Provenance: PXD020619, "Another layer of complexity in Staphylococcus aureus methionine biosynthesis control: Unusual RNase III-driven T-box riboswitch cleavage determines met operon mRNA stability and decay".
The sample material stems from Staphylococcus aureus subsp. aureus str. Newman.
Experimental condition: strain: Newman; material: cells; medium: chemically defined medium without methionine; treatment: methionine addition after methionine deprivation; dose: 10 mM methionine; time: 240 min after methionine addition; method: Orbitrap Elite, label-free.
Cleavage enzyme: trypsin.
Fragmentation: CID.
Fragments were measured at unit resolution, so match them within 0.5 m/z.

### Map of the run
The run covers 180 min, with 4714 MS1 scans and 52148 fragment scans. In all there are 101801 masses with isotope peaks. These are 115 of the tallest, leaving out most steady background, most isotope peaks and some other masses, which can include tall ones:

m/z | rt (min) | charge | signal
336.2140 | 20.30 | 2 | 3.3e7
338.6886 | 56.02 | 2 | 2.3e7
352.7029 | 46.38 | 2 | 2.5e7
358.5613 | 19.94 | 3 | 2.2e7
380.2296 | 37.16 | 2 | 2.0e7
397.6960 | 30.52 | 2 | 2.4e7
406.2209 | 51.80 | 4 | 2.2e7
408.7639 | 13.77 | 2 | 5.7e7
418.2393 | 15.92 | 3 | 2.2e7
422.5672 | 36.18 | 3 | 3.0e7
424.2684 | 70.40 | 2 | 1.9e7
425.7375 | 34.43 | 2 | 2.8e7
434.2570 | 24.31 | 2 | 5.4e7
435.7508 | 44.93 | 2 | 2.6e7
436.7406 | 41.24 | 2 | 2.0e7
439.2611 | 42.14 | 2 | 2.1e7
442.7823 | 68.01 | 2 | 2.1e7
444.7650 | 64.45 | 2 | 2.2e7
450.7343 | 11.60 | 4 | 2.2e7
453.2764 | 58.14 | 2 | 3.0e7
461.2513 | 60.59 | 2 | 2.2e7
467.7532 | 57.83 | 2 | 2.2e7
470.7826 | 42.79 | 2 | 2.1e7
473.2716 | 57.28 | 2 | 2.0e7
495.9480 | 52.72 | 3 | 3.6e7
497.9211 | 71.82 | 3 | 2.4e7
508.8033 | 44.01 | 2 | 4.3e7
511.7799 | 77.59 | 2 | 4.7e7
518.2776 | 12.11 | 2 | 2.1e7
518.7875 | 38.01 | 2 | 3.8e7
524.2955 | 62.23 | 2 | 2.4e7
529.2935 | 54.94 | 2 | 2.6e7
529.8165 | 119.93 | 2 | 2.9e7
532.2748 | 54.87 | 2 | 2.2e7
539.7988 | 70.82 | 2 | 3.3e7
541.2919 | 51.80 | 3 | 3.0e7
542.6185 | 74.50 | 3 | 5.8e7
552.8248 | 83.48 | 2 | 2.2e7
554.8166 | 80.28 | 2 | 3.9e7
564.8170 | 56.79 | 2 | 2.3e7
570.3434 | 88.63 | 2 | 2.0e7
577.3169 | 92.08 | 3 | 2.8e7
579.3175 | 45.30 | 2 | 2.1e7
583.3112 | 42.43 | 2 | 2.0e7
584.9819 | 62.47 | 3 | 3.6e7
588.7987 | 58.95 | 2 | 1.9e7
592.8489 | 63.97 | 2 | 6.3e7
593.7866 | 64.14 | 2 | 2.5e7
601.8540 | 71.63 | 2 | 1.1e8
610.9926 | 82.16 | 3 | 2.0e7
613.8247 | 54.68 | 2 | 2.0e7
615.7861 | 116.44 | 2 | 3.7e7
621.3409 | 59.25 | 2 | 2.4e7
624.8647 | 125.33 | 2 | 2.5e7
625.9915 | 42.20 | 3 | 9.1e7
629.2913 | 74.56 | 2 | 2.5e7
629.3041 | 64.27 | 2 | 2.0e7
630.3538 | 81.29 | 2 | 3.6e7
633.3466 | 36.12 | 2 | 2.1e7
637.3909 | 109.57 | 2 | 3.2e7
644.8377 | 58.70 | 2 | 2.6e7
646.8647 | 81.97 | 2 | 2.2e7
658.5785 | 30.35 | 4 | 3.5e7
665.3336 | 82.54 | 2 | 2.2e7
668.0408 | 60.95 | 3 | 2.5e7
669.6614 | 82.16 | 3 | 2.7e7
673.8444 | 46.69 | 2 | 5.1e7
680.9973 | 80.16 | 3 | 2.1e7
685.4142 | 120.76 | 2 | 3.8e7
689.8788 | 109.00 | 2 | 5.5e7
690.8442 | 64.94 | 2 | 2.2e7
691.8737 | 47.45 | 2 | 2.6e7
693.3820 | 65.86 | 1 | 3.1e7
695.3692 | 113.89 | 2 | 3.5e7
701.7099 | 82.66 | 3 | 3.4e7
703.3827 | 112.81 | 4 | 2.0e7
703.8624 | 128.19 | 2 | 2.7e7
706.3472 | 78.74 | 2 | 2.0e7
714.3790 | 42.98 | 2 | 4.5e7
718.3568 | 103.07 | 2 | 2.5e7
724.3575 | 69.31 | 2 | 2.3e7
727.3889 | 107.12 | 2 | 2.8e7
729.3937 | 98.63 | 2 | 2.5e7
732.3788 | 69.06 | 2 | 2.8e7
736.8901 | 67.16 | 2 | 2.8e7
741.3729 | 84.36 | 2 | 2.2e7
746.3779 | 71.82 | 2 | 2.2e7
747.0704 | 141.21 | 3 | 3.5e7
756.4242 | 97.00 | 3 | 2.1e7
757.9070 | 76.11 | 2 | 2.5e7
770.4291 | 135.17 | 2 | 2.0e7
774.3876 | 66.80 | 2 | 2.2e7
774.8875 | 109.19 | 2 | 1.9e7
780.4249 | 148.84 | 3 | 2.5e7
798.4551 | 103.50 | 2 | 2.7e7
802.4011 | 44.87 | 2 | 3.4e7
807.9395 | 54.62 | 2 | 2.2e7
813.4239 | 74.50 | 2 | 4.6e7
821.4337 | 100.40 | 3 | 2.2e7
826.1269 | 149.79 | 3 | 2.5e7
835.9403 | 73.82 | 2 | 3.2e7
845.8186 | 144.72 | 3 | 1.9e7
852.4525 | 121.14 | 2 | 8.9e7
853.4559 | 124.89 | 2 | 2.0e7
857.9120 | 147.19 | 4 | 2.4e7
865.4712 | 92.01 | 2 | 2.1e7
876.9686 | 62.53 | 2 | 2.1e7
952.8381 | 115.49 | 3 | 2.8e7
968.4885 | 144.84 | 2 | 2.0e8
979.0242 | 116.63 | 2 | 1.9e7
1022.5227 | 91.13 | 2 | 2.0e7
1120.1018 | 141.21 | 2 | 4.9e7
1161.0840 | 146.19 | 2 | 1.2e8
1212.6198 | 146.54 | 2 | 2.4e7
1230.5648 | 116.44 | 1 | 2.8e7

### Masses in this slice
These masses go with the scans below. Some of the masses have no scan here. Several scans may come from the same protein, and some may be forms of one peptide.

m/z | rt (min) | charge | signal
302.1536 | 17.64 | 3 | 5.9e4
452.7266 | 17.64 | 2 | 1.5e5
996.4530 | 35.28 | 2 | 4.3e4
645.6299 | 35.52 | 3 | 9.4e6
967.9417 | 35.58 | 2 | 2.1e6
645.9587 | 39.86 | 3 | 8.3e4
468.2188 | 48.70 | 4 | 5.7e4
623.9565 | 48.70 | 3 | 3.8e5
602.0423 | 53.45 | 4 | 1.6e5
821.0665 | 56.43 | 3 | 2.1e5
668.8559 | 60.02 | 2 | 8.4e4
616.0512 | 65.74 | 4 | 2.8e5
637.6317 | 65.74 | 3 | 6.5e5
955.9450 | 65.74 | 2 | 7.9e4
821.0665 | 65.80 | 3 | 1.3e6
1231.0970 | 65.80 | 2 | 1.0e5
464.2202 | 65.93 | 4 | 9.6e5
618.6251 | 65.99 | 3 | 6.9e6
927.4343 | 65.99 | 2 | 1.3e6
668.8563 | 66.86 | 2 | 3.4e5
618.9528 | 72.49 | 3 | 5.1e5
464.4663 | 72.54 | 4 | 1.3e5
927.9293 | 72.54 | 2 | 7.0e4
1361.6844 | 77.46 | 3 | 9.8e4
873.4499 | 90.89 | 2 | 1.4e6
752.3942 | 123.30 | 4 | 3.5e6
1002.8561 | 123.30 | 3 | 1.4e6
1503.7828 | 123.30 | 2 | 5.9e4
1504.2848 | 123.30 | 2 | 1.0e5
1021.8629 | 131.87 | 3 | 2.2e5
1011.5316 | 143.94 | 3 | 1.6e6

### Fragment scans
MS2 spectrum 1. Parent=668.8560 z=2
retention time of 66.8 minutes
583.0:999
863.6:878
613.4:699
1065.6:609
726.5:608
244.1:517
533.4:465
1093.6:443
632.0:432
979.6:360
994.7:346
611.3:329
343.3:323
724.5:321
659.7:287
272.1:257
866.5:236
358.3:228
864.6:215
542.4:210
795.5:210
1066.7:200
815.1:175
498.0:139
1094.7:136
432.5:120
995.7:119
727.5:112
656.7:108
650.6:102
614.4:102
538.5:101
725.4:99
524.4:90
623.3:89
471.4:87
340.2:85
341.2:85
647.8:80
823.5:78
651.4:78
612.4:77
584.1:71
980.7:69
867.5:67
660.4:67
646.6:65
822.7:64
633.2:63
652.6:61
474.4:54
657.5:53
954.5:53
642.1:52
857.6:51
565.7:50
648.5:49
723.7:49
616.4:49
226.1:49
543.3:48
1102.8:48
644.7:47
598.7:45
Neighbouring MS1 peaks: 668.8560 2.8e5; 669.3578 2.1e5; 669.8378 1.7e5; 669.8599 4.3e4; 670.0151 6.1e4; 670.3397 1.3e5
Fragment matches: 358.3 = y3; 471.4 = y4; 542.4 = y5; 613.4 = y6; 726.5 = y7; 863.6 = y8; 432.5 = y8(2+); 994.7 = y9; 498.0 = y9(2+); 1065.6 = y10; 533.4 = y10(2+); 583.0 = y11(2+); 272.1 = b2; 343.3 = b3; 474.4 = b4; 611.3 = b5; 724.5 = b6; 795.5 = b7; 866.5 = b8; 979.6 = b9; 1093.6 = b10; 226.1 = y2-H2O; 340.2 = y3-H2O; 524.4 = y5-H2O; 244.1 = a2 or y2; 543.3 = y5+i; 612.4 = b5+i; 614.4 = y6+i; 725.4 = b6+i; 727.5 = y7+i; 864.6 = y8+i; 867.5 = b8+i; 980.7 = b9+i; 995.7 = y9+i; 1066.7 = y10+i; 1094.7 = b10+i
Best candidate: [Carbamidomethyl]-DVAMHIAAINPK
How sure: 80%
Other possibilities: D[Carbamidomethyl]VAMHIAAINPK, probability 10%
Positional isomers that this scan does not fully resolve.

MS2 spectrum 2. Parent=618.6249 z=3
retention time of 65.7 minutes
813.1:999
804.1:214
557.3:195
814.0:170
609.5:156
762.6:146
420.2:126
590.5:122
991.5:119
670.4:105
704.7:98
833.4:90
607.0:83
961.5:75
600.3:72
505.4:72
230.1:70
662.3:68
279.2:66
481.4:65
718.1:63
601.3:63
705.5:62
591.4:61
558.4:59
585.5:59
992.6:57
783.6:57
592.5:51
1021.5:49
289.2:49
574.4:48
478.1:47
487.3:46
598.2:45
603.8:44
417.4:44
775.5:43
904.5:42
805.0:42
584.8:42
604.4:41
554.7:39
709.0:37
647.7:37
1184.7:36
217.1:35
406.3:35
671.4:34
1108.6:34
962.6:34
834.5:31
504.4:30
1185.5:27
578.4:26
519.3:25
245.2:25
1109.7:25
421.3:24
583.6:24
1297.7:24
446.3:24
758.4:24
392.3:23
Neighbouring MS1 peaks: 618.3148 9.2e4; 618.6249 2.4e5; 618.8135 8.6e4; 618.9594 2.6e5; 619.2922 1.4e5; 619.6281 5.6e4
Fragment matches: 289.2 = y3; 420.2 = y4; 557.3 = y5; 279.2 = y5(2+); 670.4 = y6; 833.4 = y7; 904.5 = y8; 961.5 = y9; 481.4 = y9(2+); 1108.6 = y10; 554.7 = y10(2+); 590.5 = y11(2+); 704.7 = y13(2+); 762.6 = y14(2+); 813.1 = y15(2+); 230.1 = b2; 446.3 = b4; 1021.5 = b10; 1184.7 = b11; 1297.7 = b12; 718.1 = b13(2+); 783.6 = b14(2+); 804.1 = y15-H2O(2+); 421.3 = y4+i; 558.4 = y5+i; 671.4 = y6+i; 834.5 = y7+i; 962.6 = y9+i; 1109.7 = y10+i; 1185.5 = b11+i
Best candidate: TKTDNDAFGAYLHMGGR
How sure: 99%
Other possibilities: nothing close

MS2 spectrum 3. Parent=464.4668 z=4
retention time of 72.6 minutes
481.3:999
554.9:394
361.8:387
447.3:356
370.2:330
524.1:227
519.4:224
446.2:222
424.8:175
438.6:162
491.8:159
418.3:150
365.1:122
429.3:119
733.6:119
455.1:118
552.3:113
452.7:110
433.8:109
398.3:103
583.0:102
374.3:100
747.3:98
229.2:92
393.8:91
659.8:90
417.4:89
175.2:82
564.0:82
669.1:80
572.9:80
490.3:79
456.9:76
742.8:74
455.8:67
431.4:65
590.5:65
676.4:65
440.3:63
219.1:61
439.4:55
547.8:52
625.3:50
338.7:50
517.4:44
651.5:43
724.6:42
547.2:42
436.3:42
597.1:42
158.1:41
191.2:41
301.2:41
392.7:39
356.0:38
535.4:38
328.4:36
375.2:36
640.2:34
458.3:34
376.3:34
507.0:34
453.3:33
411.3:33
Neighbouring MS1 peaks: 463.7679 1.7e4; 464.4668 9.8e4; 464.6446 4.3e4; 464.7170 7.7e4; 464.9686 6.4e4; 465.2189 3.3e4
Relative to scan 2, this peptide measures about 0.99 Da heavier. Recurring here: that scan's b4, y9(2+), y10(2+) and y11(2+).
Fragment matches: 175.2 = y1; 417.4 = y7(2+); 452.7 = y8(2+); 481.3 = y9(2+); 554.9 = y10(2+); 370.2 = y10(3+); 590.5 = y11(2+); 446.2 = b4; 676.4 = b6; 747.3 = b7; 374.3 = b7(2+)
Best candidate: TKTDN[Deamidated]DAFGAYLHMGGR
How sure: 75%
Other possibilities: nothing close

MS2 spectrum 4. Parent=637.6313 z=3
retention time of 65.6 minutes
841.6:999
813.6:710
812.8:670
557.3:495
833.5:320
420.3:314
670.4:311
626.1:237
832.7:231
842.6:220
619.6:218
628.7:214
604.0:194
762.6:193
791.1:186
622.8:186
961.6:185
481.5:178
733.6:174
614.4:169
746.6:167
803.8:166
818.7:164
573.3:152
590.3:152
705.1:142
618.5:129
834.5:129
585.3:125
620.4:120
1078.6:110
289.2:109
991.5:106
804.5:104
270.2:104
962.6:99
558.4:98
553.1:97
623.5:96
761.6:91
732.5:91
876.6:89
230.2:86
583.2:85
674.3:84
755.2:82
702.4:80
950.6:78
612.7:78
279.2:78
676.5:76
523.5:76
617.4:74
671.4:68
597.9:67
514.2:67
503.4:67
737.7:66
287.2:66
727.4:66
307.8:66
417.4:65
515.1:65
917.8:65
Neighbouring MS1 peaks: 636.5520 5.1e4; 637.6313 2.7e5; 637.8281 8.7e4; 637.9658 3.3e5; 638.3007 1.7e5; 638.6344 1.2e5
Compared with scan 2, the neutral mass is about 57.02 Da heavier. Recurring here: scan 2's y6, y7, y9, y9(2+), y11(2+), y13(2+), y14(2+) and y15(2+). Shifted by that mass, divided by the ion's charge: scan 2's b2 to 287.2, b4 to 503.4, b10 to 1078.6, b13(2+) to 746.6.
Fragment matches: 289.2 = y3; 420.3 = y4; 557.3 = y5; 279.2 = y5(2+); 670.4 = y6; 833.5 = y7; 417.4 = y7(2+); 961.6 = y9; 481.5 = y9(2+); 590.3 = y11(2+); 705.1 = y13(2+); 762.6 = y14(2+); 812.8 = y15(2+); 585.3 = y16(3+); 287.2 = b2; 503.4 = b4; 617.4 = b5; 732.5 = b6; 950.6 = b8; 1078.6 = b10; 746.6 = b13(2+); 270.2 = b2-NH3; 558.4 = y5+i; 671.4 = y6+i; 834.5 = y7+i; 962.6 = y9+i
Best candidate: [Carbamidomethyl]-TKTDNDAFGAYLHMGGR
How sure: 50%
Other possibilities: TK[Carbamidomethyl]TDNDAFGAYLHMGGR, probability 25%
Positional isomers that this scan does not fully resolve.

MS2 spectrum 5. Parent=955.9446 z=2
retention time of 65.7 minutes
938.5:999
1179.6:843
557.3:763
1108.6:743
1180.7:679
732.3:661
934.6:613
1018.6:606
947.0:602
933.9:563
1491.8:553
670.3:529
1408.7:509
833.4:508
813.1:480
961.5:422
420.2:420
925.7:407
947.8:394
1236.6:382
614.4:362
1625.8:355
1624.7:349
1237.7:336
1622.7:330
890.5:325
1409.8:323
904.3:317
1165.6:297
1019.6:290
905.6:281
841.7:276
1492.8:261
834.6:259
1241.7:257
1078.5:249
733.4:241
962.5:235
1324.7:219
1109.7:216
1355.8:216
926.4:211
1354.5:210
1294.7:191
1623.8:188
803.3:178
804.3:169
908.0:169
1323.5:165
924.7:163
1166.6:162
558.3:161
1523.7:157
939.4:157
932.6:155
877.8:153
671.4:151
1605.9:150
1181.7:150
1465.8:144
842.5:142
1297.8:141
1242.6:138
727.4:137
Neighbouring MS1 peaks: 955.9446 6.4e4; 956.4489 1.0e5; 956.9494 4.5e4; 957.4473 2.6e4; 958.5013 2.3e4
Fragment matches: 420.2 = y4; 557.3 = y5; 670.3 = y6; 833.4 = y7; 904.3 = y8; 961.5 = y9; 1108.6 = y10; 1179.6 = y11; 1294.7 = y12; 1408.7 = y13; 1523.7 = y14; 1624.7 = y15; 813.1 = y15(2+); 732.3 = b6; 803.3 = b7; 1078.5 = b10; 1241.7 = b11; 1491.8 = b13; 1622.7 = b14; 947.0 = prec-H2O(2+); 558.3 = y5+i; 671.4 = y6+i; 733.4 = b6+i; 834.6 = y7+i; 962.5 = y9+i; 1109.7 = y10+i; 1180.7 = y11+i; 1242.6 = b11+i; 1409.8 = y13+i; 1492.8 = b13+i; 1623.8 = b14+i; 1625.8 = y15+i
Best candidate: [Carbamidomethyl]-TKTDNDAFGAYLHMGGR
How sure: 40%
Other possibilities: TK[Carbamidomethyl]TDNDAFGAYLHMGGR, probability 35%
Positional isomers that this scan does not fully resolve.

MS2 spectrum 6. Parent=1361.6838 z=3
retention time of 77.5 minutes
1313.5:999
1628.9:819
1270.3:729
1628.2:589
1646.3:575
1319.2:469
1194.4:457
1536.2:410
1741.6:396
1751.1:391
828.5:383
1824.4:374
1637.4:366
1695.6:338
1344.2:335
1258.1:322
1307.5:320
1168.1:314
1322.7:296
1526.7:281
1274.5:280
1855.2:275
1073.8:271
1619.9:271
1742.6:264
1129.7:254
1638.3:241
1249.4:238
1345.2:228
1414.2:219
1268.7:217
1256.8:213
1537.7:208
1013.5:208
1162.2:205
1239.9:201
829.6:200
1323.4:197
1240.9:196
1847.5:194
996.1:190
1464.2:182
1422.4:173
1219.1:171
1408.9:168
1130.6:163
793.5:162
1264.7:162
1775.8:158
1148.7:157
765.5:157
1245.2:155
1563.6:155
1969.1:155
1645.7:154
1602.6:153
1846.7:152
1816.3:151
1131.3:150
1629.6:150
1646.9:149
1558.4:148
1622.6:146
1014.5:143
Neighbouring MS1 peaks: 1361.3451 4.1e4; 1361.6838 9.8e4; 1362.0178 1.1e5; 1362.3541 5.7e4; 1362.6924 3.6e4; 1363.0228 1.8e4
Fragment matches: 828.5 = y7; 1013.5 = y9; 1256.8 = y11; 1408.9 = y24(2+); 1537.7 = y26(2+); 1602.6 = y27(2+); 1646.3 = y28(2+); 1695.6 = y29(2+); 1824.4 = y31(2+); 1274.5 = y33(3+); 1307.5 = y34(3+); 793.5 = b7; 1073.8 = b18(2+); 1194.4 = b20(2+); 1258.1 = b21(2+); 1414.2 = b24(2+); 1536.2 = b26(2+); 1628.2 = b28(2+); 1741.6 = b30(2+); 1855.2 = b32(2+); 1270.3 = b33(3+); 1969.1 = b34(2+); 1526.7 = b26-H2O(2+); 829.6 = y7+i; 1014.5 = y9+i
Best candidate: YVSSEQVSEEEIN[Deamidated]HEREVLKQQALNEGKPENIVEK
How sure: 50%
Other possibilities: YVSSEQVSEEEINHEREVLKQ[Deamidated]QALNEGKPENIVEK, probability 20%; YVSSEQVSEEEINHEREVLKQQ[Deamidated]ALNEGKPENIVEK, probability 5%
Positional isomers that this scan does not fully resolve.

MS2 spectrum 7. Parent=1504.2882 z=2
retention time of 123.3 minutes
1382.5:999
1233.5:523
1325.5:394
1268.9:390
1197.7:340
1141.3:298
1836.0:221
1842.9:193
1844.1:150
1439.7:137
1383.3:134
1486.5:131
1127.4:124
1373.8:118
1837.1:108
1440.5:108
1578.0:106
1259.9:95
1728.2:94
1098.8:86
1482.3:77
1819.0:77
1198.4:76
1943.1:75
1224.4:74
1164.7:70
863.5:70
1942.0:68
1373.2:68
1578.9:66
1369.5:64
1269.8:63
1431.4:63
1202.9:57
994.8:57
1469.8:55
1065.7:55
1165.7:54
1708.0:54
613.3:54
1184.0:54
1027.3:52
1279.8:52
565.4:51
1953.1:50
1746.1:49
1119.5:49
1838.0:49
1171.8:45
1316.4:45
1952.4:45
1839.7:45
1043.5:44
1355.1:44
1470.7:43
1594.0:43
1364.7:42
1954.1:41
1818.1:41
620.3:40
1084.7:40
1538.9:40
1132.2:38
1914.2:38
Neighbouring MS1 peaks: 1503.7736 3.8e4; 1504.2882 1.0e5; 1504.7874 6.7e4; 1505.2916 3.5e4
Fragment matches: 613.3 = y6; 863.5 = y8; 994.8 = y9; 1065.7 = y10; 1164.7 = y11; 1279.8 = y12; 1578.0 = y15; 1836.0 = y17; 1098.8 = y21(2+); 1369.5 = y26(2+); 1171.8 = b12; 1728.2 = b17; 1842.9 = b18; 1942.0 = b19; 1141.3 = b22(2+); 1197.7 = b23(2+); 1233.5 = b24(2+); 1268.9 = b25(2+); 1325.5 = b26(2+); 1382.5 = b27(2+); 1818.1 = y17-H2O; 1819.0 = y17-NH3; 565.4 = b6-H2O; 1259.9 = b25-H2O(2+); 1165.7 = y11+i; 1578.9 = y15+i; 1837.1 = y17+i; 1844.1 = b18+i; 1943.1 = b19+i
Best candidate: IGVLTVVEGSTDEEAARDVAMHIAAINPK with an M+1 precursor
How sure: 99%
Other possibilities: nothing close

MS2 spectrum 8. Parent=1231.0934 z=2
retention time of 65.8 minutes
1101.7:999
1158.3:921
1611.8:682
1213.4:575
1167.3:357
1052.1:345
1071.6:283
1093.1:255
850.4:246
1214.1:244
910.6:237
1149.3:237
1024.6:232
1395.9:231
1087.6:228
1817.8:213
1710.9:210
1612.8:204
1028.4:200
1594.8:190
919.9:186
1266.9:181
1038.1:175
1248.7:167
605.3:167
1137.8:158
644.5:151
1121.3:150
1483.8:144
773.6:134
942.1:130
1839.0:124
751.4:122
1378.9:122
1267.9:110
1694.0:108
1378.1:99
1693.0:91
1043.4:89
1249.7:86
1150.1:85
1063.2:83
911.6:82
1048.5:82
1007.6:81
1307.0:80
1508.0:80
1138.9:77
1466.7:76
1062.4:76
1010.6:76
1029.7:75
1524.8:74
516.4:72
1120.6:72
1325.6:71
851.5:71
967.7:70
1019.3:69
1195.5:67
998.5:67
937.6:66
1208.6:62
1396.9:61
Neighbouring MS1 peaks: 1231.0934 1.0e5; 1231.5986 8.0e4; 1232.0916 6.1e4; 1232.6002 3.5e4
Fragment matches: 644.5 = y5; 773.6 = y6; 910.6 = y7; 1024.6 = y8; 1137.8 = y9; 1395.9 = y11; 1524.8 = y12; 1611.8 = y13; 1710.9 = y14; 1839.0 = y15; 919.9 = y15(2+); 1028.4 = y17(2+); 1071.6 = y18(2+); 1121.3 = y19(2+); 751.4 = b6; 850.4 = b7; 937.6 = b8; 1195.5 = b10; 1817.8 = b15; 1052.1 = b17(2+); 1101.7 = b18(2+); 1158.3 = b19(2+); 1007.6 = y8-NH3; 1120.6 = y9-NH3; 1248.7 = y10-H2O; 1594.8 = y13-NH3; 1693.0 = y14-H2O; 1694.0 = y14-NH3; 605.3 = b5-H2O; 1048.5 = b9-H2O; 851.5 = b7+i; 911.6 = y7+i; 1138.9 = y9+i; 1396.9 = y11+i; 1612.8 = y13+i
Best candidate: [Carbamidomethyl]-YVSSEQVSEEEINHEREVLK
How sure: 85%
Other possibilities: nothing close

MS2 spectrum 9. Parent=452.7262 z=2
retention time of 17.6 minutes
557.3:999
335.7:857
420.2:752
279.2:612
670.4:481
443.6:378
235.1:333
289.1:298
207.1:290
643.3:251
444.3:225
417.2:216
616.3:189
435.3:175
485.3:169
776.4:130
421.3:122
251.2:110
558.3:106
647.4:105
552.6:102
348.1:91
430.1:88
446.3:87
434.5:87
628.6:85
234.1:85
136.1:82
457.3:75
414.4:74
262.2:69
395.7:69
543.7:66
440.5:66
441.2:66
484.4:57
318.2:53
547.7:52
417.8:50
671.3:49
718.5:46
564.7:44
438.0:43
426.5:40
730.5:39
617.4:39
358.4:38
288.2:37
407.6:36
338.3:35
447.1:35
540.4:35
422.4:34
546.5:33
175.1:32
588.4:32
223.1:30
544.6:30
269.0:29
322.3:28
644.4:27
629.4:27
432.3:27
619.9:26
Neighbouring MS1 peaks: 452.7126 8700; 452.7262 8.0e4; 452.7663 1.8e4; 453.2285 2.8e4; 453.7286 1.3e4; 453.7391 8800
Against scan 2, the neutral mass is about 949.42 Da lighter. Recurring here: scan 2's y3, y4, y5, y5(2+) and y6. Shifted by that mass: that scan's b11 to 235.1 (b2 here), b12 to 348.1 (b3 here).
Fragment matches: 175.1 = y1; 289.1 = y3; 420.2 = y4; 557.3 = y5; 279.2 = y5(2+); 670.4 = y6; 335.7 = y6(2+); 417.2 = y7(2+); 235.1 = b2; 348.1 = b3; 485.3 = b4; 616.3 = b5; 730.5 = b7; 207.1 = a2; 443.6 = prec-H2O(2+); 136.1 = imm Y; 421.3 = y4+i; 558.3 = y5+i; 617.4 = b5+i; 671.3 = y6+i
Best candidate: AYLHMGGR
How sure: 99%
Other possibilities: nothing close

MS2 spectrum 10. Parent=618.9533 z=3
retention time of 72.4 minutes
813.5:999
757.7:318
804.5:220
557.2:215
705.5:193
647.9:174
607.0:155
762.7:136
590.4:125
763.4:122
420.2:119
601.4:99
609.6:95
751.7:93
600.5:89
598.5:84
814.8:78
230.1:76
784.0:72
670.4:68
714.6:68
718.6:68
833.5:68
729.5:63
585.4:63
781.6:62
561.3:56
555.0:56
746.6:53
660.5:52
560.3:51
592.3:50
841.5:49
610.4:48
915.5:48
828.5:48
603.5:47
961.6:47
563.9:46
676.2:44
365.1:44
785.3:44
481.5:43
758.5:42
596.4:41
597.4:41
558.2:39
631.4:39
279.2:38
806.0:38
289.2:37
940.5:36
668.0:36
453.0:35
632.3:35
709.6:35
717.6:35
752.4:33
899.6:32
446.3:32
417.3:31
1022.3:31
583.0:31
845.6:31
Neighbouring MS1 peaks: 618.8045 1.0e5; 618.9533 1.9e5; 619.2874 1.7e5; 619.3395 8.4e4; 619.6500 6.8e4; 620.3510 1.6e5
Against scan 2, the neutral mass is about 0.99 Da heavier. Recurring here: scan 2's y4, y5, y6, y7, y9, y11(2+), y14(2+) and y15(2+).
Fragment matches: 289.2 = y3; 420.2 = y4; 557.2 = y5; 670.4 = y6; 833.5 = y7; 961.6 = y9; 590.4 = y11(2+); 647.9 = y12(2+); 705.5 = y13(2+); 762.7 = y14(2+); 813.5 = y15(2+); 230.1 = b2; 446.3 = b4; 676.2 = b6; 804.5 = y15-H2O(2+); 558.2 = y5+i
Best candidate: TKTDN[Deamidated]DAFGAYLHMGGR
How sure: 98%
Other possibilities: nothing close

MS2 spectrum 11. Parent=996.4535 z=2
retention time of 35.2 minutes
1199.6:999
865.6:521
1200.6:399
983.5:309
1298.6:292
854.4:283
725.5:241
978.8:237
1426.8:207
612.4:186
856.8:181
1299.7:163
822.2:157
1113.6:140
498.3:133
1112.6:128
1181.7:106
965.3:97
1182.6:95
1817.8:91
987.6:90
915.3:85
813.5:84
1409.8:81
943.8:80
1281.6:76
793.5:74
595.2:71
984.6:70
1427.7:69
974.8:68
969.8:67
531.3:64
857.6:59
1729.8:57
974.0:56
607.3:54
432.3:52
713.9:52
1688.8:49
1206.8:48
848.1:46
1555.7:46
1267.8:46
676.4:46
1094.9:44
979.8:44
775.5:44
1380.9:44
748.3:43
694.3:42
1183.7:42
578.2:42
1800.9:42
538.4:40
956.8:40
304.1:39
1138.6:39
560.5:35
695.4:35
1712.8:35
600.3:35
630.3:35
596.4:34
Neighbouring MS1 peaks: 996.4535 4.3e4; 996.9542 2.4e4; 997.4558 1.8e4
Fragment matches: 304.1 = y2; 498.3 = y3; 612.4 = y4; 725.5 = y5; 854.4 = y6; 983.5 = y7; 1112.6 = y8; 1199.6 = y9; 600.3 = y9(2+); 1298.6 = y10; 1426.8 = y11; 713.9 = y11(2+); 1555.7 = y12; 822.2 = y13(2+); 1729.8 = y14; 865.6 = y14(2+); 915.3 = y15(2+); 694.3 = b6; 793.5 = b7; 1138.6 = b10; 1267.8 = b11; 1380.9 = b12; 1688.8 = b14; 1817.8 = b15; 1181.7 = y9-H2O; 1281.6 = y10-NH3; 1409.8 = y11-NH3; 1712.8 = y14-NH3; 676.4 = b6-H2O; 775.5 = b7-H2O; 1800.9 = b15-NH3; 538.4 = a5; 987.6 = prec-H2O(2+); 984.6 = y7+i; 1200.6 = y9+i; 1299.7 = y10+i; 1427.7 = y11+i
Best candidate: YVSSEQVSEEEINH[Carbamidomethyl]ER
How sure: 85%
Other possibilities: nothing close

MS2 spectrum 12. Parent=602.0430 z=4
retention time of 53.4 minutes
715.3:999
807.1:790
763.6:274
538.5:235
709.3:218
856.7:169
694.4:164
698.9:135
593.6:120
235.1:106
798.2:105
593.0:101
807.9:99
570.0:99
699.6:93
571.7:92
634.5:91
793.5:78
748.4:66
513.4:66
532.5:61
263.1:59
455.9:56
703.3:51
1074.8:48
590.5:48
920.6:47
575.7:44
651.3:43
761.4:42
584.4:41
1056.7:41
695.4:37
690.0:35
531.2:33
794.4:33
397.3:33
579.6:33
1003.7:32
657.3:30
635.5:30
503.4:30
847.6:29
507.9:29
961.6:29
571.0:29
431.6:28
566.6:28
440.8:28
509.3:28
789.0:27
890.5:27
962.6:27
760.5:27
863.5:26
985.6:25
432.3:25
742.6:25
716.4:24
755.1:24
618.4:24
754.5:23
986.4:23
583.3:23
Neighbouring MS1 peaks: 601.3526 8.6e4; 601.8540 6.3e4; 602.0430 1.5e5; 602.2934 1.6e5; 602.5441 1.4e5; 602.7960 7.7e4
Against scan 11, the neutral mass is about 413.25 Da heavier. Recurring here: that scan's b6 and b7. Moved by the same mass, divided by the ion's charge: scan 11's y9(2+) to 807.1 (y13(2+) here), y11(2+) to 920.6 (y15(2+) here).
Fragment matches: 698.9 = y11(2+); 763.6 = y12(2+); 807.1 = y13(2+); 538.5 = y13(3+); 856.7 = y14(2+); 571.7 = y14(3+); 920.6 = y15(2+); 715.3 = y18(3+); 263.1 = b2; 694.4 = b6; 793.5 = b7; 798.2 = y13-H2O(2+); 709.3 = y18-H2O(3+); 235.1 = a2; 570.0 = b10(2+) or y9(2+); 634.5 = y10(2+) or b11(2+); 695.4 = b6+i; 794.4 = b7+i
Best candidate: YVSSEQVSEEEIN[Deamidated]HEREVLK
How sure: 95%
Other possibilities: nothing close

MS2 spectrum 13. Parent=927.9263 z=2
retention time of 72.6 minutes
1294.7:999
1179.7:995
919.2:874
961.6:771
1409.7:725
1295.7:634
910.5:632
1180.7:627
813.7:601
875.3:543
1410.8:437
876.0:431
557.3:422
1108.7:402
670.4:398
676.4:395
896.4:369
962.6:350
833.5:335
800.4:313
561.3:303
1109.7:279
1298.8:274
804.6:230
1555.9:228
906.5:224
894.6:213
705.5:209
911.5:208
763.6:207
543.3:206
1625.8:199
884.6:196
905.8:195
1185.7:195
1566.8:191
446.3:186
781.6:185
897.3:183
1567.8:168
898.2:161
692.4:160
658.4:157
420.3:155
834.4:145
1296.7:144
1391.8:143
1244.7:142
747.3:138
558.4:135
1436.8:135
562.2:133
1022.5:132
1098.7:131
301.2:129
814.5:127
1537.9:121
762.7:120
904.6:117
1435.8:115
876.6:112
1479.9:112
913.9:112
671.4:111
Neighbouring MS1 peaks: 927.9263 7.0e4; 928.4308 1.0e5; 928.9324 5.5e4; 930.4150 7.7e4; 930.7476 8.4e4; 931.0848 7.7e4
Same neutral mass as scan 10, at another charge and at about the same time. The peaks in common include scan 10's b6, y4, y5, y6, y7, y9, y13(2+) and y15(2+).
Fragment matches: 420.3 = y4; 557.3 = y5; 670.4 = y6; 833.5 = y7; 904.6 = y8; 961.6 = y9; 1108.7 = y10; 1179.7 = y11; 1294.7 = y12; 1409.7 = y13; 705.5 = y13(2+); 1625.8 = y15; 813.7 = y15(2+); 446.3 = b4; 561.3 = b5; 676.4 = b6; 747.3 = b7; 1022.5 = b10; 1185.7 = b11; 1435.8 = b13; 1566.8 = b14; 1391.8 = y13-H2O; 543.3 = b5-H2O; 658.4 = b6-H2O; 919.2 = prec-H2O(2+); 558.4 = y5+i; 562.2 = b5+i; 671.4 = y6+i; 834.4 = y7+i; 962.6 = y9+i; 1109.7 = y10+i; 1180.7 = y11+i; 1295.7 = y12+i; 1410.8 = y13+i; 1567.8 = b14+i
Best candidate: TKTDN[Deamidated]DAFGAYLHMGGR
How sure: 99%
Other possibilities: nothing close

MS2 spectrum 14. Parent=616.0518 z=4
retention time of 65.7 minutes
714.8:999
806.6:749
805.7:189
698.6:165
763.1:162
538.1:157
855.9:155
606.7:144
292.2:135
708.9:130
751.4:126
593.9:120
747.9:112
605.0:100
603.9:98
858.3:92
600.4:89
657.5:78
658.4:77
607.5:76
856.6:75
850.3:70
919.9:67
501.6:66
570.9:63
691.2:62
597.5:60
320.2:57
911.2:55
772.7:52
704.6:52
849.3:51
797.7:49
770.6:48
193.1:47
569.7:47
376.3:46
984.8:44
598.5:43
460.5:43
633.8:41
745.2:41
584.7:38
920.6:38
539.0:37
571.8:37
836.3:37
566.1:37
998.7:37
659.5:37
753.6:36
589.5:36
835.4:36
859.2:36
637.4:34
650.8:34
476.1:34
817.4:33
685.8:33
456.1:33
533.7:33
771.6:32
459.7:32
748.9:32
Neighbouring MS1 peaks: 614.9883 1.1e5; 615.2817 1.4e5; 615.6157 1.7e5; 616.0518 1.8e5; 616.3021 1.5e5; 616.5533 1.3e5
Against scan 12, this peptide measures about 56.04 Da heavier. Recurring here: scan 12's y11(2+), y12(2+), y13(3+) and y18(3+).
Fragment matches: 633.8 = y10(2+); 698.6 = y11(2+); 763.1 = y12(2+); 806.6 = y13(2+); 538.1 = y13(3+); 855.9 = y14(2+); 714.8 = y18(3+); 747.9 = y19(3+); 320.2 = b2; 751.4 = b6; 850.3 = b7; 708.9 = y18-H2O(3+); 193.1 = a1; 292.2 = a2
Best candidate: [Carbamidomethyl]-YVSSEQVSEEEINHEREVLK
How sure: 85%
Other possibilities: nothing close

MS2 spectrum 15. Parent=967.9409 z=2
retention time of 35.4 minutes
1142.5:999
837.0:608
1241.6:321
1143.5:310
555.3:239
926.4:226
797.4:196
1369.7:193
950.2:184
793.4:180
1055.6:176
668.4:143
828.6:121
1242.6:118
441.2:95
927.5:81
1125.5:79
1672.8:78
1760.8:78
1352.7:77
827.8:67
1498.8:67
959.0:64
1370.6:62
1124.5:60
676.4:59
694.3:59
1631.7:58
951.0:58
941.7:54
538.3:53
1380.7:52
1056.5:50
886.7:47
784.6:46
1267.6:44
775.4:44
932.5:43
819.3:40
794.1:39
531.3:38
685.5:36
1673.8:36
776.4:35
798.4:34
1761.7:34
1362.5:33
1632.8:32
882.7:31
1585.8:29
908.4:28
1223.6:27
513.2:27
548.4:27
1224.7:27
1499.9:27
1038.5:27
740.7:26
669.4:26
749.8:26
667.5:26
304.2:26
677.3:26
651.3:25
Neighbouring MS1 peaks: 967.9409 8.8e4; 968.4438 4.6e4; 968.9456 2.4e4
Against scan 11, the neutral mass is about 57.03 Da lighter. The peaks in common include that scan's b6, b7, b11, b12 and y2. Shifted by that mass: scan 11's b14 to 1631.7, b15 to 1760.8, y3 to 441.2, y4 to 555.3, y5 to 668.4.
Fragment matches: 304.2 = y2; 441.2 = y3; 555.3 = y4; 668.4 = y5; 797.4 = y6; 926.4 = y7; 1055.6 = y8; 1142.5 = y9; 1241.6 = y10; 1369.7 = y11; 685.5 = y11(2+); 1498.8 = y12; 749.8 = y12(2+); 1585.8 = y13; 1672.8 = y14; 837.0 = y14(2+); 694.3 = b6; 793.4 = b7; 1267.6 = b11; 1380.7 = b12; 1631.7 = b14; 1760.8 = b15; 651.3 = y5-NH3; 908.4 = y7-H2O; 1038.5 = y8-NH3; 1124.5 = y9-H2O; 1125.5 = y9-NH3; 1223.6 = y10-H2O; 548.4 = b5-H2O; 775.4 = b7-H2O; 959.0 = prec-H2O(2+); 669.4 = y5+i; 798.4 = y6+i; 927.5 = y7+i; 1056.5 = y8+i; 1143.5 = y9+i; 1242.6 = y10+i; 1370.6 = y11+i; 1499.9 = y12+i; 1632.8 = b14+i; 1673.8 = y14+i; 1761.7 = b15+i
Best candidate: YVSSEQVSEEEINHER
How sure: 99%
Other possibilities: nothing close

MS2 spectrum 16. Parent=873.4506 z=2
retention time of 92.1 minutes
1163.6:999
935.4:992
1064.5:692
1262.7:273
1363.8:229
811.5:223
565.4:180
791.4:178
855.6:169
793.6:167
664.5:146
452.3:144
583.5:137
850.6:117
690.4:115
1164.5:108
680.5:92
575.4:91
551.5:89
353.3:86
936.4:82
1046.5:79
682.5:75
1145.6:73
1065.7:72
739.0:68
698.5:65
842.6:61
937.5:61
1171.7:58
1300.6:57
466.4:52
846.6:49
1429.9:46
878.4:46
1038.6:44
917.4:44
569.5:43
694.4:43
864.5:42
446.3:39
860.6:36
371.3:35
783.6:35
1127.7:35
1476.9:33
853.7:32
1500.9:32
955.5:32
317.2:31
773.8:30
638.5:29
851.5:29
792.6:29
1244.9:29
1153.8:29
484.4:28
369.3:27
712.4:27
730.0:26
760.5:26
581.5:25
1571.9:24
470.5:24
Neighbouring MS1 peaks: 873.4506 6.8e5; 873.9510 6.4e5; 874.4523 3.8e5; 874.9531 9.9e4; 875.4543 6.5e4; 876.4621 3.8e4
Fragment matches: 317.2 = y3; 446.3 = y4; 575.4 = y5; 690.4 = y6; 791.4 = y7; 878.4 = y8; 935.4 = y9; 1064.5 = y10; 1163.6 = y11; 1262.7 = y12; 1363.8 = y13; 1476.9 = y14; 739.0 = y14(2+); 484.4 = b5; 583.5 = b6; 682.5 = b7; 811.5 = b8; 955.5 = b10; 1171.7 = b12; 1300.6 = b13; 1429.9 = b14; 1500.9 = b15; 1571.9 = b16; 860.6 = y8-H2O; 917.4 = y9-H2O; 1046.5 = y10-H2O; 1145.6 = y11-H2O; 466.4 = b5-H2O; 565.4 = b6-H2O; 664.5 = b7-H2O; 793.6 = b8-H2O; 850.6 = b9-H2O; 1038.6 = b11-H2O; 1153.8 = b12-H2O; 783.6 = a8; 864.5 = prec-H2O(2+); 792.6 = y7+i; 851.5 = b9-H2O+i; 936.4 = y9+i; 1065.7 = y10+i; 1164.5 = y11+i
Best candidate: IGVLTVVEGSTDEEAAR
How sure: 99%
Other possibilities: nothing close

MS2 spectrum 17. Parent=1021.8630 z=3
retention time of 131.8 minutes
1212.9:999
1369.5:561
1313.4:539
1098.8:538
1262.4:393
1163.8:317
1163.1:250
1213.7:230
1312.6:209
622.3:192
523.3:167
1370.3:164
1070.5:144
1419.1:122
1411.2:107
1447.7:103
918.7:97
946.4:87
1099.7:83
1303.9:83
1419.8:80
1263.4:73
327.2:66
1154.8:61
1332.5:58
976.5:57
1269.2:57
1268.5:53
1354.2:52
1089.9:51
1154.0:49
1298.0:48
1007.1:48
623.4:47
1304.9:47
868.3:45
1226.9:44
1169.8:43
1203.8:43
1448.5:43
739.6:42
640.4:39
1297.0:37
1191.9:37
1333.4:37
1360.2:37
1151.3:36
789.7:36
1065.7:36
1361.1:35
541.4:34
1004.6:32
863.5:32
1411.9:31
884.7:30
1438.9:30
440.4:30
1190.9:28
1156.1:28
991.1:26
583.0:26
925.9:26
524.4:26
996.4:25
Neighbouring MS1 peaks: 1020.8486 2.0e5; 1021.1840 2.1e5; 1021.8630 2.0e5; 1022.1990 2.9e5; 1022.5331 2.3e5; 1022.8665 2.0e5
Fragment matches: 863.5 = y8; 1065.7 = y10; 789.7 = y15(2+); 918.7 = y17(2+); 1070.5 = y20(2+); 1098.8 = y21(2+); 1163.1 = y22(2+); 1212.9 = y23(2+); 1262.4 = y24(2+); 1312.6 = y25(2+); 1369.5 = y26(2+); 1419.1 = y27(2+); 946.4 = y27(3+); 1447.7 = y28(2+); 327.2 = b3; 440.4 = b4; 541.4 = b5; 739.6 = b7; 1169.8 = b22(2+); 1411.2 = b27(2+); 1303.9 = y25-H2O(2+); 523.3 = b5-H2O; 622.3 = b6-H2O; 623.4 = b6-H2O+i
Best candidate: [Carbamidomethyl]-IGVLTVVEGSTDEEAARDVAMHIAAINPK
How sure: 70%
Other possibilities: nothing close

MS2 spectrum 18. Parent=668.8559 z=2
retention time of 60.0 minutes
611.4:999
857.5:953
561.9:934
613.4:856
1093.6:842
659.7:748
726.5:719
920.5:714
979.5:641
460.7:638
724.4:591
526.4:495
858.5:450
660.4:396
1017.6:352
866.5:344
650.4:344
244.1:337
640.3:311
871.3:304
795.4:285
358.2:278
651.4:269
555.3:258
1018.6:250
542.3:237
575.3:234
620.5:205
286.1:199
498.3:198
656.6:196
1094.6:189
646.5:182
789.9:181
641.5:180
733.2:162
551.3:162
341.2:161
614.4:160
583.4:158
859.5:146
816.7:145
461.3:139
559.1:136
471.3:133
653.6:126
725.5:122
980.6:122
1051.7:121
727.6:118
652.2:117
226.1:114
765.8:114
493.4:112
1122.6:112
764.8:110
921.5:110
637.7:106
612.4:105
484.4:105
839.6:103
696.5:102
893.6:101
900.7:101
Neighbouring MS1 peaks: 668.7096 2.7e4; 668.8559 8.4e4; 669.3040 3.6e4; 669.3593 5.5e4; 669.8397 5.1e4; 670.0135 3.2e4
Fragment matches: 244.1 = y2; 358.2 = y3; 471.3 = y4; 542.3 = y5; 613.4 = y6; 726.5 = y7; 920.5 = y8; 460.7 = y8(2+); 1051.7 = y9; 526.4 = y9(2+); 1122.6 = y10; 561.9 = y10(2+); 286.1 = b3; 724.4 = b6; 795.4 = b7; 866.5 = b8; 979.5 = b9; 1093.6 = b10; 226.1 = y2-H2O; 341.2 = y3-NH3; 583.4 = a5; 611.4 = b5 or y11(2+); 659.7 = prec-H2O(2+); 614.4 = y6+i; 725.5 = b6+i; 727.6 = y7+i; 921.5 = y8+i; 980.6 = b9+i; 1094.6 = b10+i
Best candidate: DVAMH[Carbamidomethyl]IAAINPK
How sure: 75%
Other possibilities: nothing close

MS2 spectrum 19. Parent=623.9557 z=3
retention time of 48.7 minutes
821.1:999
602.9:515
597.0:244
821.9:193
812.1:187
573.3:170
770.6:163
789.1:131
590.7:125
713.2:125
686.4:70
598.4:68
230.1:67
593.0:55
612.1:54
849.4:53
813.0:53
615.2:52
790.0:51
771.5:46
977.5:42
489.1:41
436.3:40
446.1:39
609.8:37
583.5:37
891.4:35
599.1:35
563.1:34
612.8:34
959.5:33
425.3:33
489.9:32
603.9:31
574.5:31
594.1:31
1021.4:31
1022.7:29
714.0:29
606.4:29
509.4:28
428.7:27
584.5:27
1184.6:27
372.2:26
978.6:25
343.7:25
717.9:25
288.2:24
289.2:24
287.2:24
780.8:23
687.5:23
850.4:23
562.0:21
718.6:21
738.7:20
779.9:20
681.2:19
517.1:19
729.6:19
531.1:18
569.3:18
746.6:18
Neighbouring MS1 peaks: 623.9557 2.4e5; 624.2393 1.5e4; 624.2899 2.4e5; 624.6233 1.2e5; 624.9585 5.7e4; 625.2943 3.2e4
Compared with scan 2, the neutral mass is about 15.99 Da heavier. The peaks in common include scan 2's b2, b4, b10, b11 and b13(2+). Moved by the same mass: that scan's y4 to 436.3, y5 to 573.3, y6 to 686.4, y7 to 849.4, y9 to 977.5.
Fragment matches: 436.3 = y4; 573.3 = y5; 686.4 = y6; 849.4 = y7; 977.5 = y9; 598.4 = y11(2+); 713.2 = y13(2+); 770.6 = y14(2+); 821.1 = y15(2+); 590.7 = y16(3+); 230.1 = b2; 446.1 = b4; 1021.4 = b10; 1184.6 = b11; 593.0 = b11(2+); 717.9 = b13(2+); 812.1 = y15-H2O(2+); 574.5 = y5+i; 687.5 = y6+i; 850.4 = y7+i; 978.6 = y9+i
Best candidate: TKTDNDAFGAYLHM[Oxidation]GGR
How sure: 99%
Other possibilities: nothing close

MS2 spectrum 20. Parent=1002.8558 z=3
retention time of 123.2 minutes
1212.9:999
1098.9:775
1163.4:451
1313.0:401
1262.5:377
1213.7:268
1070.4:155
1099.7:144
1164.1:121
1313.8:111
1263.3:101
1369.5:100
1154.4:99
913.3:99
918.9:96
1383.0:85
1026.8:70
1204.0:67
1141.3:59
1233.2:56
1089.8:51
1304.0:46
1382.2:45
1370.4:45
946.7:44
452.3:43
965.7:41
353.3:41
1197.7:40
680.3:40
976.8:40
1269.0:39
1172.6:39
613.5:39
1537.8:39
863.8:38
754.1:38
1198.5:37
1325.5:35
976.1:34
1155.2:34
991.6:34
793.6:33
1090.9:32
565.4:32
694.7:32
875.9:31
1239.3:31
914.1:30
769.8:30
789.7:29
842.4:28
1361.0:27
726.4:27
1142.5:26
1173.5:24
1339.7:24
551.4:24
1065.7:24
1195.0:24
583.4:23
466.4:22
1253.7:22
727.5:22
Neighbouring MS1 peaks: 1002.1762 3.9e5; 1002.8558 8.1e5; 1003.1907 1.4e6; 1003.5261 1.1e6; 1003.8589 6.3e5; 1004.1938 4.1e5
Fragment matches: 613.5 = y6; 726.4 = y7; 1065.7 = y10; 754.1 = y14(2+); 918.9 = y17(2+); 976.1 = y18(2+); 1026.8 = y19(2+); 1070.4 = y20(2+); 1098.9 = y21(2+); 1163.4 = y22(2+); 1212.9 = y23(2+); 1262.5 = y24(2+); 1313.0 = y25(2+); 1369.5 = y26(2+); 583.4 = b6; 1141.3 = b22(2+); 1197.7 = b23(2+); 1233.2 = b24(2+); 1382.2 = b27(2+); 466.4 = b5-H2O; 565.4 = b6-H2O; 913.3 = y26(3+) or b18-H2O(2+)
Best candidate: IGVLTVVEGSTDEEAARDVAMHIAAINPK
How sure: 99%
Other possibilities: nothing close

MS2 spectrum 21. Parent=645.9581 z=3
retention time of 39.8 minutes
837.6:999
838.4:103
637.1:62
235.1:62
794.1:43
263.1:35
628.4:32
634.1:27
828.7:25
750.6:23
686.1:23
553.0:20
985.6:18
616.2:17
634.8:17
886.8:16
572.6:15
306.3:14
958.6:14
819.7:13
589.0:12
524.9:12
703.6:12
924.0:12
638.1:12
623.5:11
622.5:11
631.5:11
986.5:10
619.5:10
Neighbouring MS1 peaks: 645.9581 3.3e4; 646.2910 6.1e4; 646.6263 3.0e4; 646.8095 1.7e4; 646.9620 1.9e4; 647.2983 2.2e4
Against scan 11, the neutral mass is about 56.04 Da lighter. Moved by the same mass, divided by the ion's charge: scan 11's y11(2+) to 686.1, y13(2+) to 794.1, y14(2+) to 837.6.
Fragment matches: 686.1 = y11(2+); 750.6 = y12(2+); 794.1 = y13(2+); 837.6 = y14(2+); 263.1 = b2; 634.1 = b11(2+); 235.1 = a2
Best candidate: YVSSEQVSEEEIN[Deamidated]HER
How sure: 65%
Other possibilities: YVSSEQ[Deamidated]VSEEEINHER, probability 10%
Positional isomers that this scan does not fully resolve.

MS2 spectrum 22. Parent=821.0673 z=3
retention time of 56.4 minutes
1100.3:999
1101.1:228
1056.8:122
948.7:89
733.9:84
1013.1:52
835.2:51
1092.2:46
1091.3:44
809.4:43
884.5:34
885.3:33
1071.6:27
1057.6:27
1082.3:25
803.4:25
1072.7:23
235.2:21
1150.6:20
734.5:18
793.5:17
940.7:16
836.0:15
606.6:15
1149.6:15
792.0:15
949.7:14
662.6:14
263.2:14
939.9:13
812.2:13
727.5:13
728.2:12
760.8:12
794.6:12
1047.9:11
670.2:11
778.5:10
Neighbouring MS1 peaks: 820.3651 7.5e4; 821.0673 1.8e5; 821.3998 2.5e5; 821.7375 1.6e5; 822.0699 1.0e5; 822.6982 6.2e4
Fragment matches: 835.2 = y13(2+); 884.5 = y14(2+); 948.7 = y15(2+); 1013.1 = y16(2+); 1056.8 = y17(2+); 1100.3 = y18(2+); 733.9 = y18(3+); 235.2 = a2
Best candidate: YVSSEQVSEEEINH[Carbamidomethyl]EREVLK
How sure: 15%
Other possibilities: YVSSEQVSEEEINHE[Carbamidomethyl]REVLK, probability 5%; YVSSEQVSEEEINHERE[Carbamidomethyl]VLK, probability 5%
Positional isomers that this scan does not fully resolve.

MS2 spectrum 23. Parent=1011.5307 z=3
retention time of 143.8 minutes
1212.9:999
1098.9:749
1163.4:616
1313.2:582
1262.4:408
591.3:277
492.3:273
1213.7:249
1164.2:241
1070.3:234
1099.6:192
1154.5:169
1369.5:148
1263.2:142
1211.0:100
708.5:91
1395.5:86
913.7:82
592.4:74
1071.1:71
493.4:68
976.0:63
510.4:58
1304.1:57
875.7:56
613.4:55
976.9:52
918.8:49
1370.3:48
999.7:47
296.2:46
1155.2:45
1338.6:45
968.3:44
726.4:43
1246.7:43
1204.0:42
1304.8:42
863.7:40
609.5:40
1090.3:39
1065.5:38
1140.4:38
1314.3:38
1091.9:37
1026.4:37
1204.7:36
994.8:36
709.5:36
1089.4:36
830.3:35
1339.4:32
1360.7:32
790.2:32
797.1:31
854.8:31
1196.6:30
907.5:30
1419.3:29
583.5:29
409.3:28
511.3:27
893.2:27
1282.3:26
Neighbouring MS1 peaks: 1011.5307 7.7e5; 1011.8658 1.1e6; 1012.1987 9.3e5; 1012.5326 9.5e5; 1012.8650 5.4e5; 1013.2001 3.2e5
Compared with scan 20, the neutral mass is about 26.02 Da heavier. Recurring here: that scan's y10, y19(2+), y20(2+), y21(2+), y22(2+), y23(2+), y24(2+) and y26(2+). Shifted by that mass, divided by the ion's charge: scan 20's b6 to 609.5, b23(2+) to 1211.0, b27(2+) to 1395.5.
Fragment matches: 613.4 = y6; 726.4 = y7; 863.7 = y8; 1065.5 = y10; 1026.4 = y19(2+); 1070.3 = y20(2+); 1098.9 = y21(2+); 1163.4 = y22(2+); 1212.9 = y23(2+); 1262.4 = y24(2+); 1369.5 = y26(2+); 296.2 = b3; 409.3 = b4; 510.4 = b5; 609.5 = b6; 708.5 = b7; 1211.0 = b23(2+); 1395.5 = b27(2+); 492.3 = b5-H2O; 591.3 = b6-H2O; 493.4 = b5-H2O+i; 511.3 = b5+i; 592.4 = b6-H2O+i
Best candidate: [Delta:H(2)C(2)]-IGVLTVVEGSTDEEAARDVAMHIAAINPK
How sure: 85%
Other possibilities: nothing close

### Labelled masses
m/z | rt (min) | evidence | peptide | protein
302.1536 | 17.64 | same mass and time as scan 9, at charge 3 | AYLHMGGR | tsf
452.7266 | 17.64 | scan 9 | AYLHMGGR | tsf
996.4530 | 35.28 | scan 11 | YVSSEQVSEEEINH[Carbamidomethyl]ER | tsf
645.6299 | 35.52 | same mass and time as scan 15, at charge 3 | YVSSEQVSEEEINHER | tsf
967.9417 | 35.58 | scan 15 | YVSSEQVSEEEINHER | tsf
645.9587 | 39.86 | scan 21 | YVSSEQVSEEEIN[Deamidated]HER (uncertain) | tsf, if the peptide is right
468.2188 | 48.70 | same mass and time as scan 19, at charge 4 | TKTDNDAFGAYLHM[Oxidation]GGR | tsf
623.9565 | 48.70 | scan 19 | TKTDNDAFGAYLHM[Oxidation]GGR | tsf
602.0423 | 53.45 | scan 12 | YVSSEQVSEEEIN[Deamidated]HEREVLK | tsf
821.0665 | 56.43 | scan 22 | YVSSEQVSEEEINH[Carbamidomethyl]EREVLK (only a guess) | tsf, if the peptide is right
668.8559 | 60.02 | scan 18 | DVAMH[Carbamidomethyl]IAAINPK (uncertain) | tsf, if the peptide is right
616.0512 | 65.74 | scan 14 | [Carbamidomethyl]-YVSSEQVSEEEINHEREVLK | tsf
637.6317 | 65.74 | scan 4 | [Carbamidomethyl]-TKTDNDAFGAYLHMGGR (uncertain) | tsf, if the peptide is right
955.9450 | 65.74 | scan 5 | [Carbamidomethyl]-TKTDNDAFGAYLHMGGR (only a guess) | tsf, if the peptide is right
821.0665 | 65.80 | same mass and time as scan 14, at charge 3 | [Carbamidomethyl]-YVSSEQVSEEEINHEREVLK | tsf
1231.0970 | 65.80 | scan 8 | [Carbamidomethyl]-YVSSEQVSEEEINHEREVLK | tsf
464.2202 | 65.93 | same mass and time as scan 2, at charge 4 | TKTDNDAFGAYLHMGGR | tsf
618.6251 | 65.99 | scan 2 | TKTDNDAFGAYLHMGGR | tsf
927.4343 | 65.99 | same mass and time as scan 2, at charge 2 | TKTDNDAFGAYLHMGGR | tsf
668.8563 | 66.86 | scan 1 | [Carbamidomethyl]-DVAMHIAAINPK (site uncertain) | tsf
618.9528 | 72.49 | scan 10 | TKTDN[Deamidated]DAFGAYLHMGGR | tsf
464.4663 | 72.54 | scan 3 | TKTDN[Deamidated]DAFGAYLHMGGR (uncertain) | tsf, if the peptide is right
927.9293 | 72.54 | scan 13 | TKTDN[Deamidated]DAFGAYLHMGGR | tsf
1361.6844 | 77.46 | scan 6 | YVSSEQVSEEEIN[Deamidated]HEREVLKQQALNEGKPENIVEK (only a guess) | tsf, if the peptide is right
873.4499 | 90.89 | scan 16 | IGVLTVVEGSTDEEAAR | tsf
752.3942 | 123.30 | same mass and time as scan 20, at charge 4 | IGVLTVVEGSTDEEAARDVAMHIAAINPK | tsf
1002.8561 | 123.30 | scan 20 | IGVLTVVEGSTDEEAARDVAMHIAAINPK | tsf
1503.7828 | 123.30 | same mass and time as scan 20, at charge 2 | IGVLTVVEGSTDEEAARDVAMHIAAINPK | tsf
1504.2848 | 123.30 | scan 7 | IGVLTVVEGSTDEEAARDVAMHIAAINPK with an M+1 precursor | tsf
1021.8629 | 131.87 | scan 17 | [Carbamidomethyl]-IGVLTVVEGSTDEEAARDVAMHIAAINPK (uncertain) | tsf, if the peptide is right
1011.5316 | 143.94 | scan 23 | [Delta:H(2)C(2)]-IGVLTVVEGSTDEEAARDVAMHIAAINPK | tsf

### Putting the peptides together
- Scans 1, 2, 7, 8, 9, 10, 11, 12, 13, 14, 15, 16, 19, 20 and 23: 7 peptides of Elongation factor Ts (tsf, P64054). These scans cover residues 146-211 of its 293 residues. Scans 3, 4, 5, 6, 17, 18, 21 and 22 may belong here too.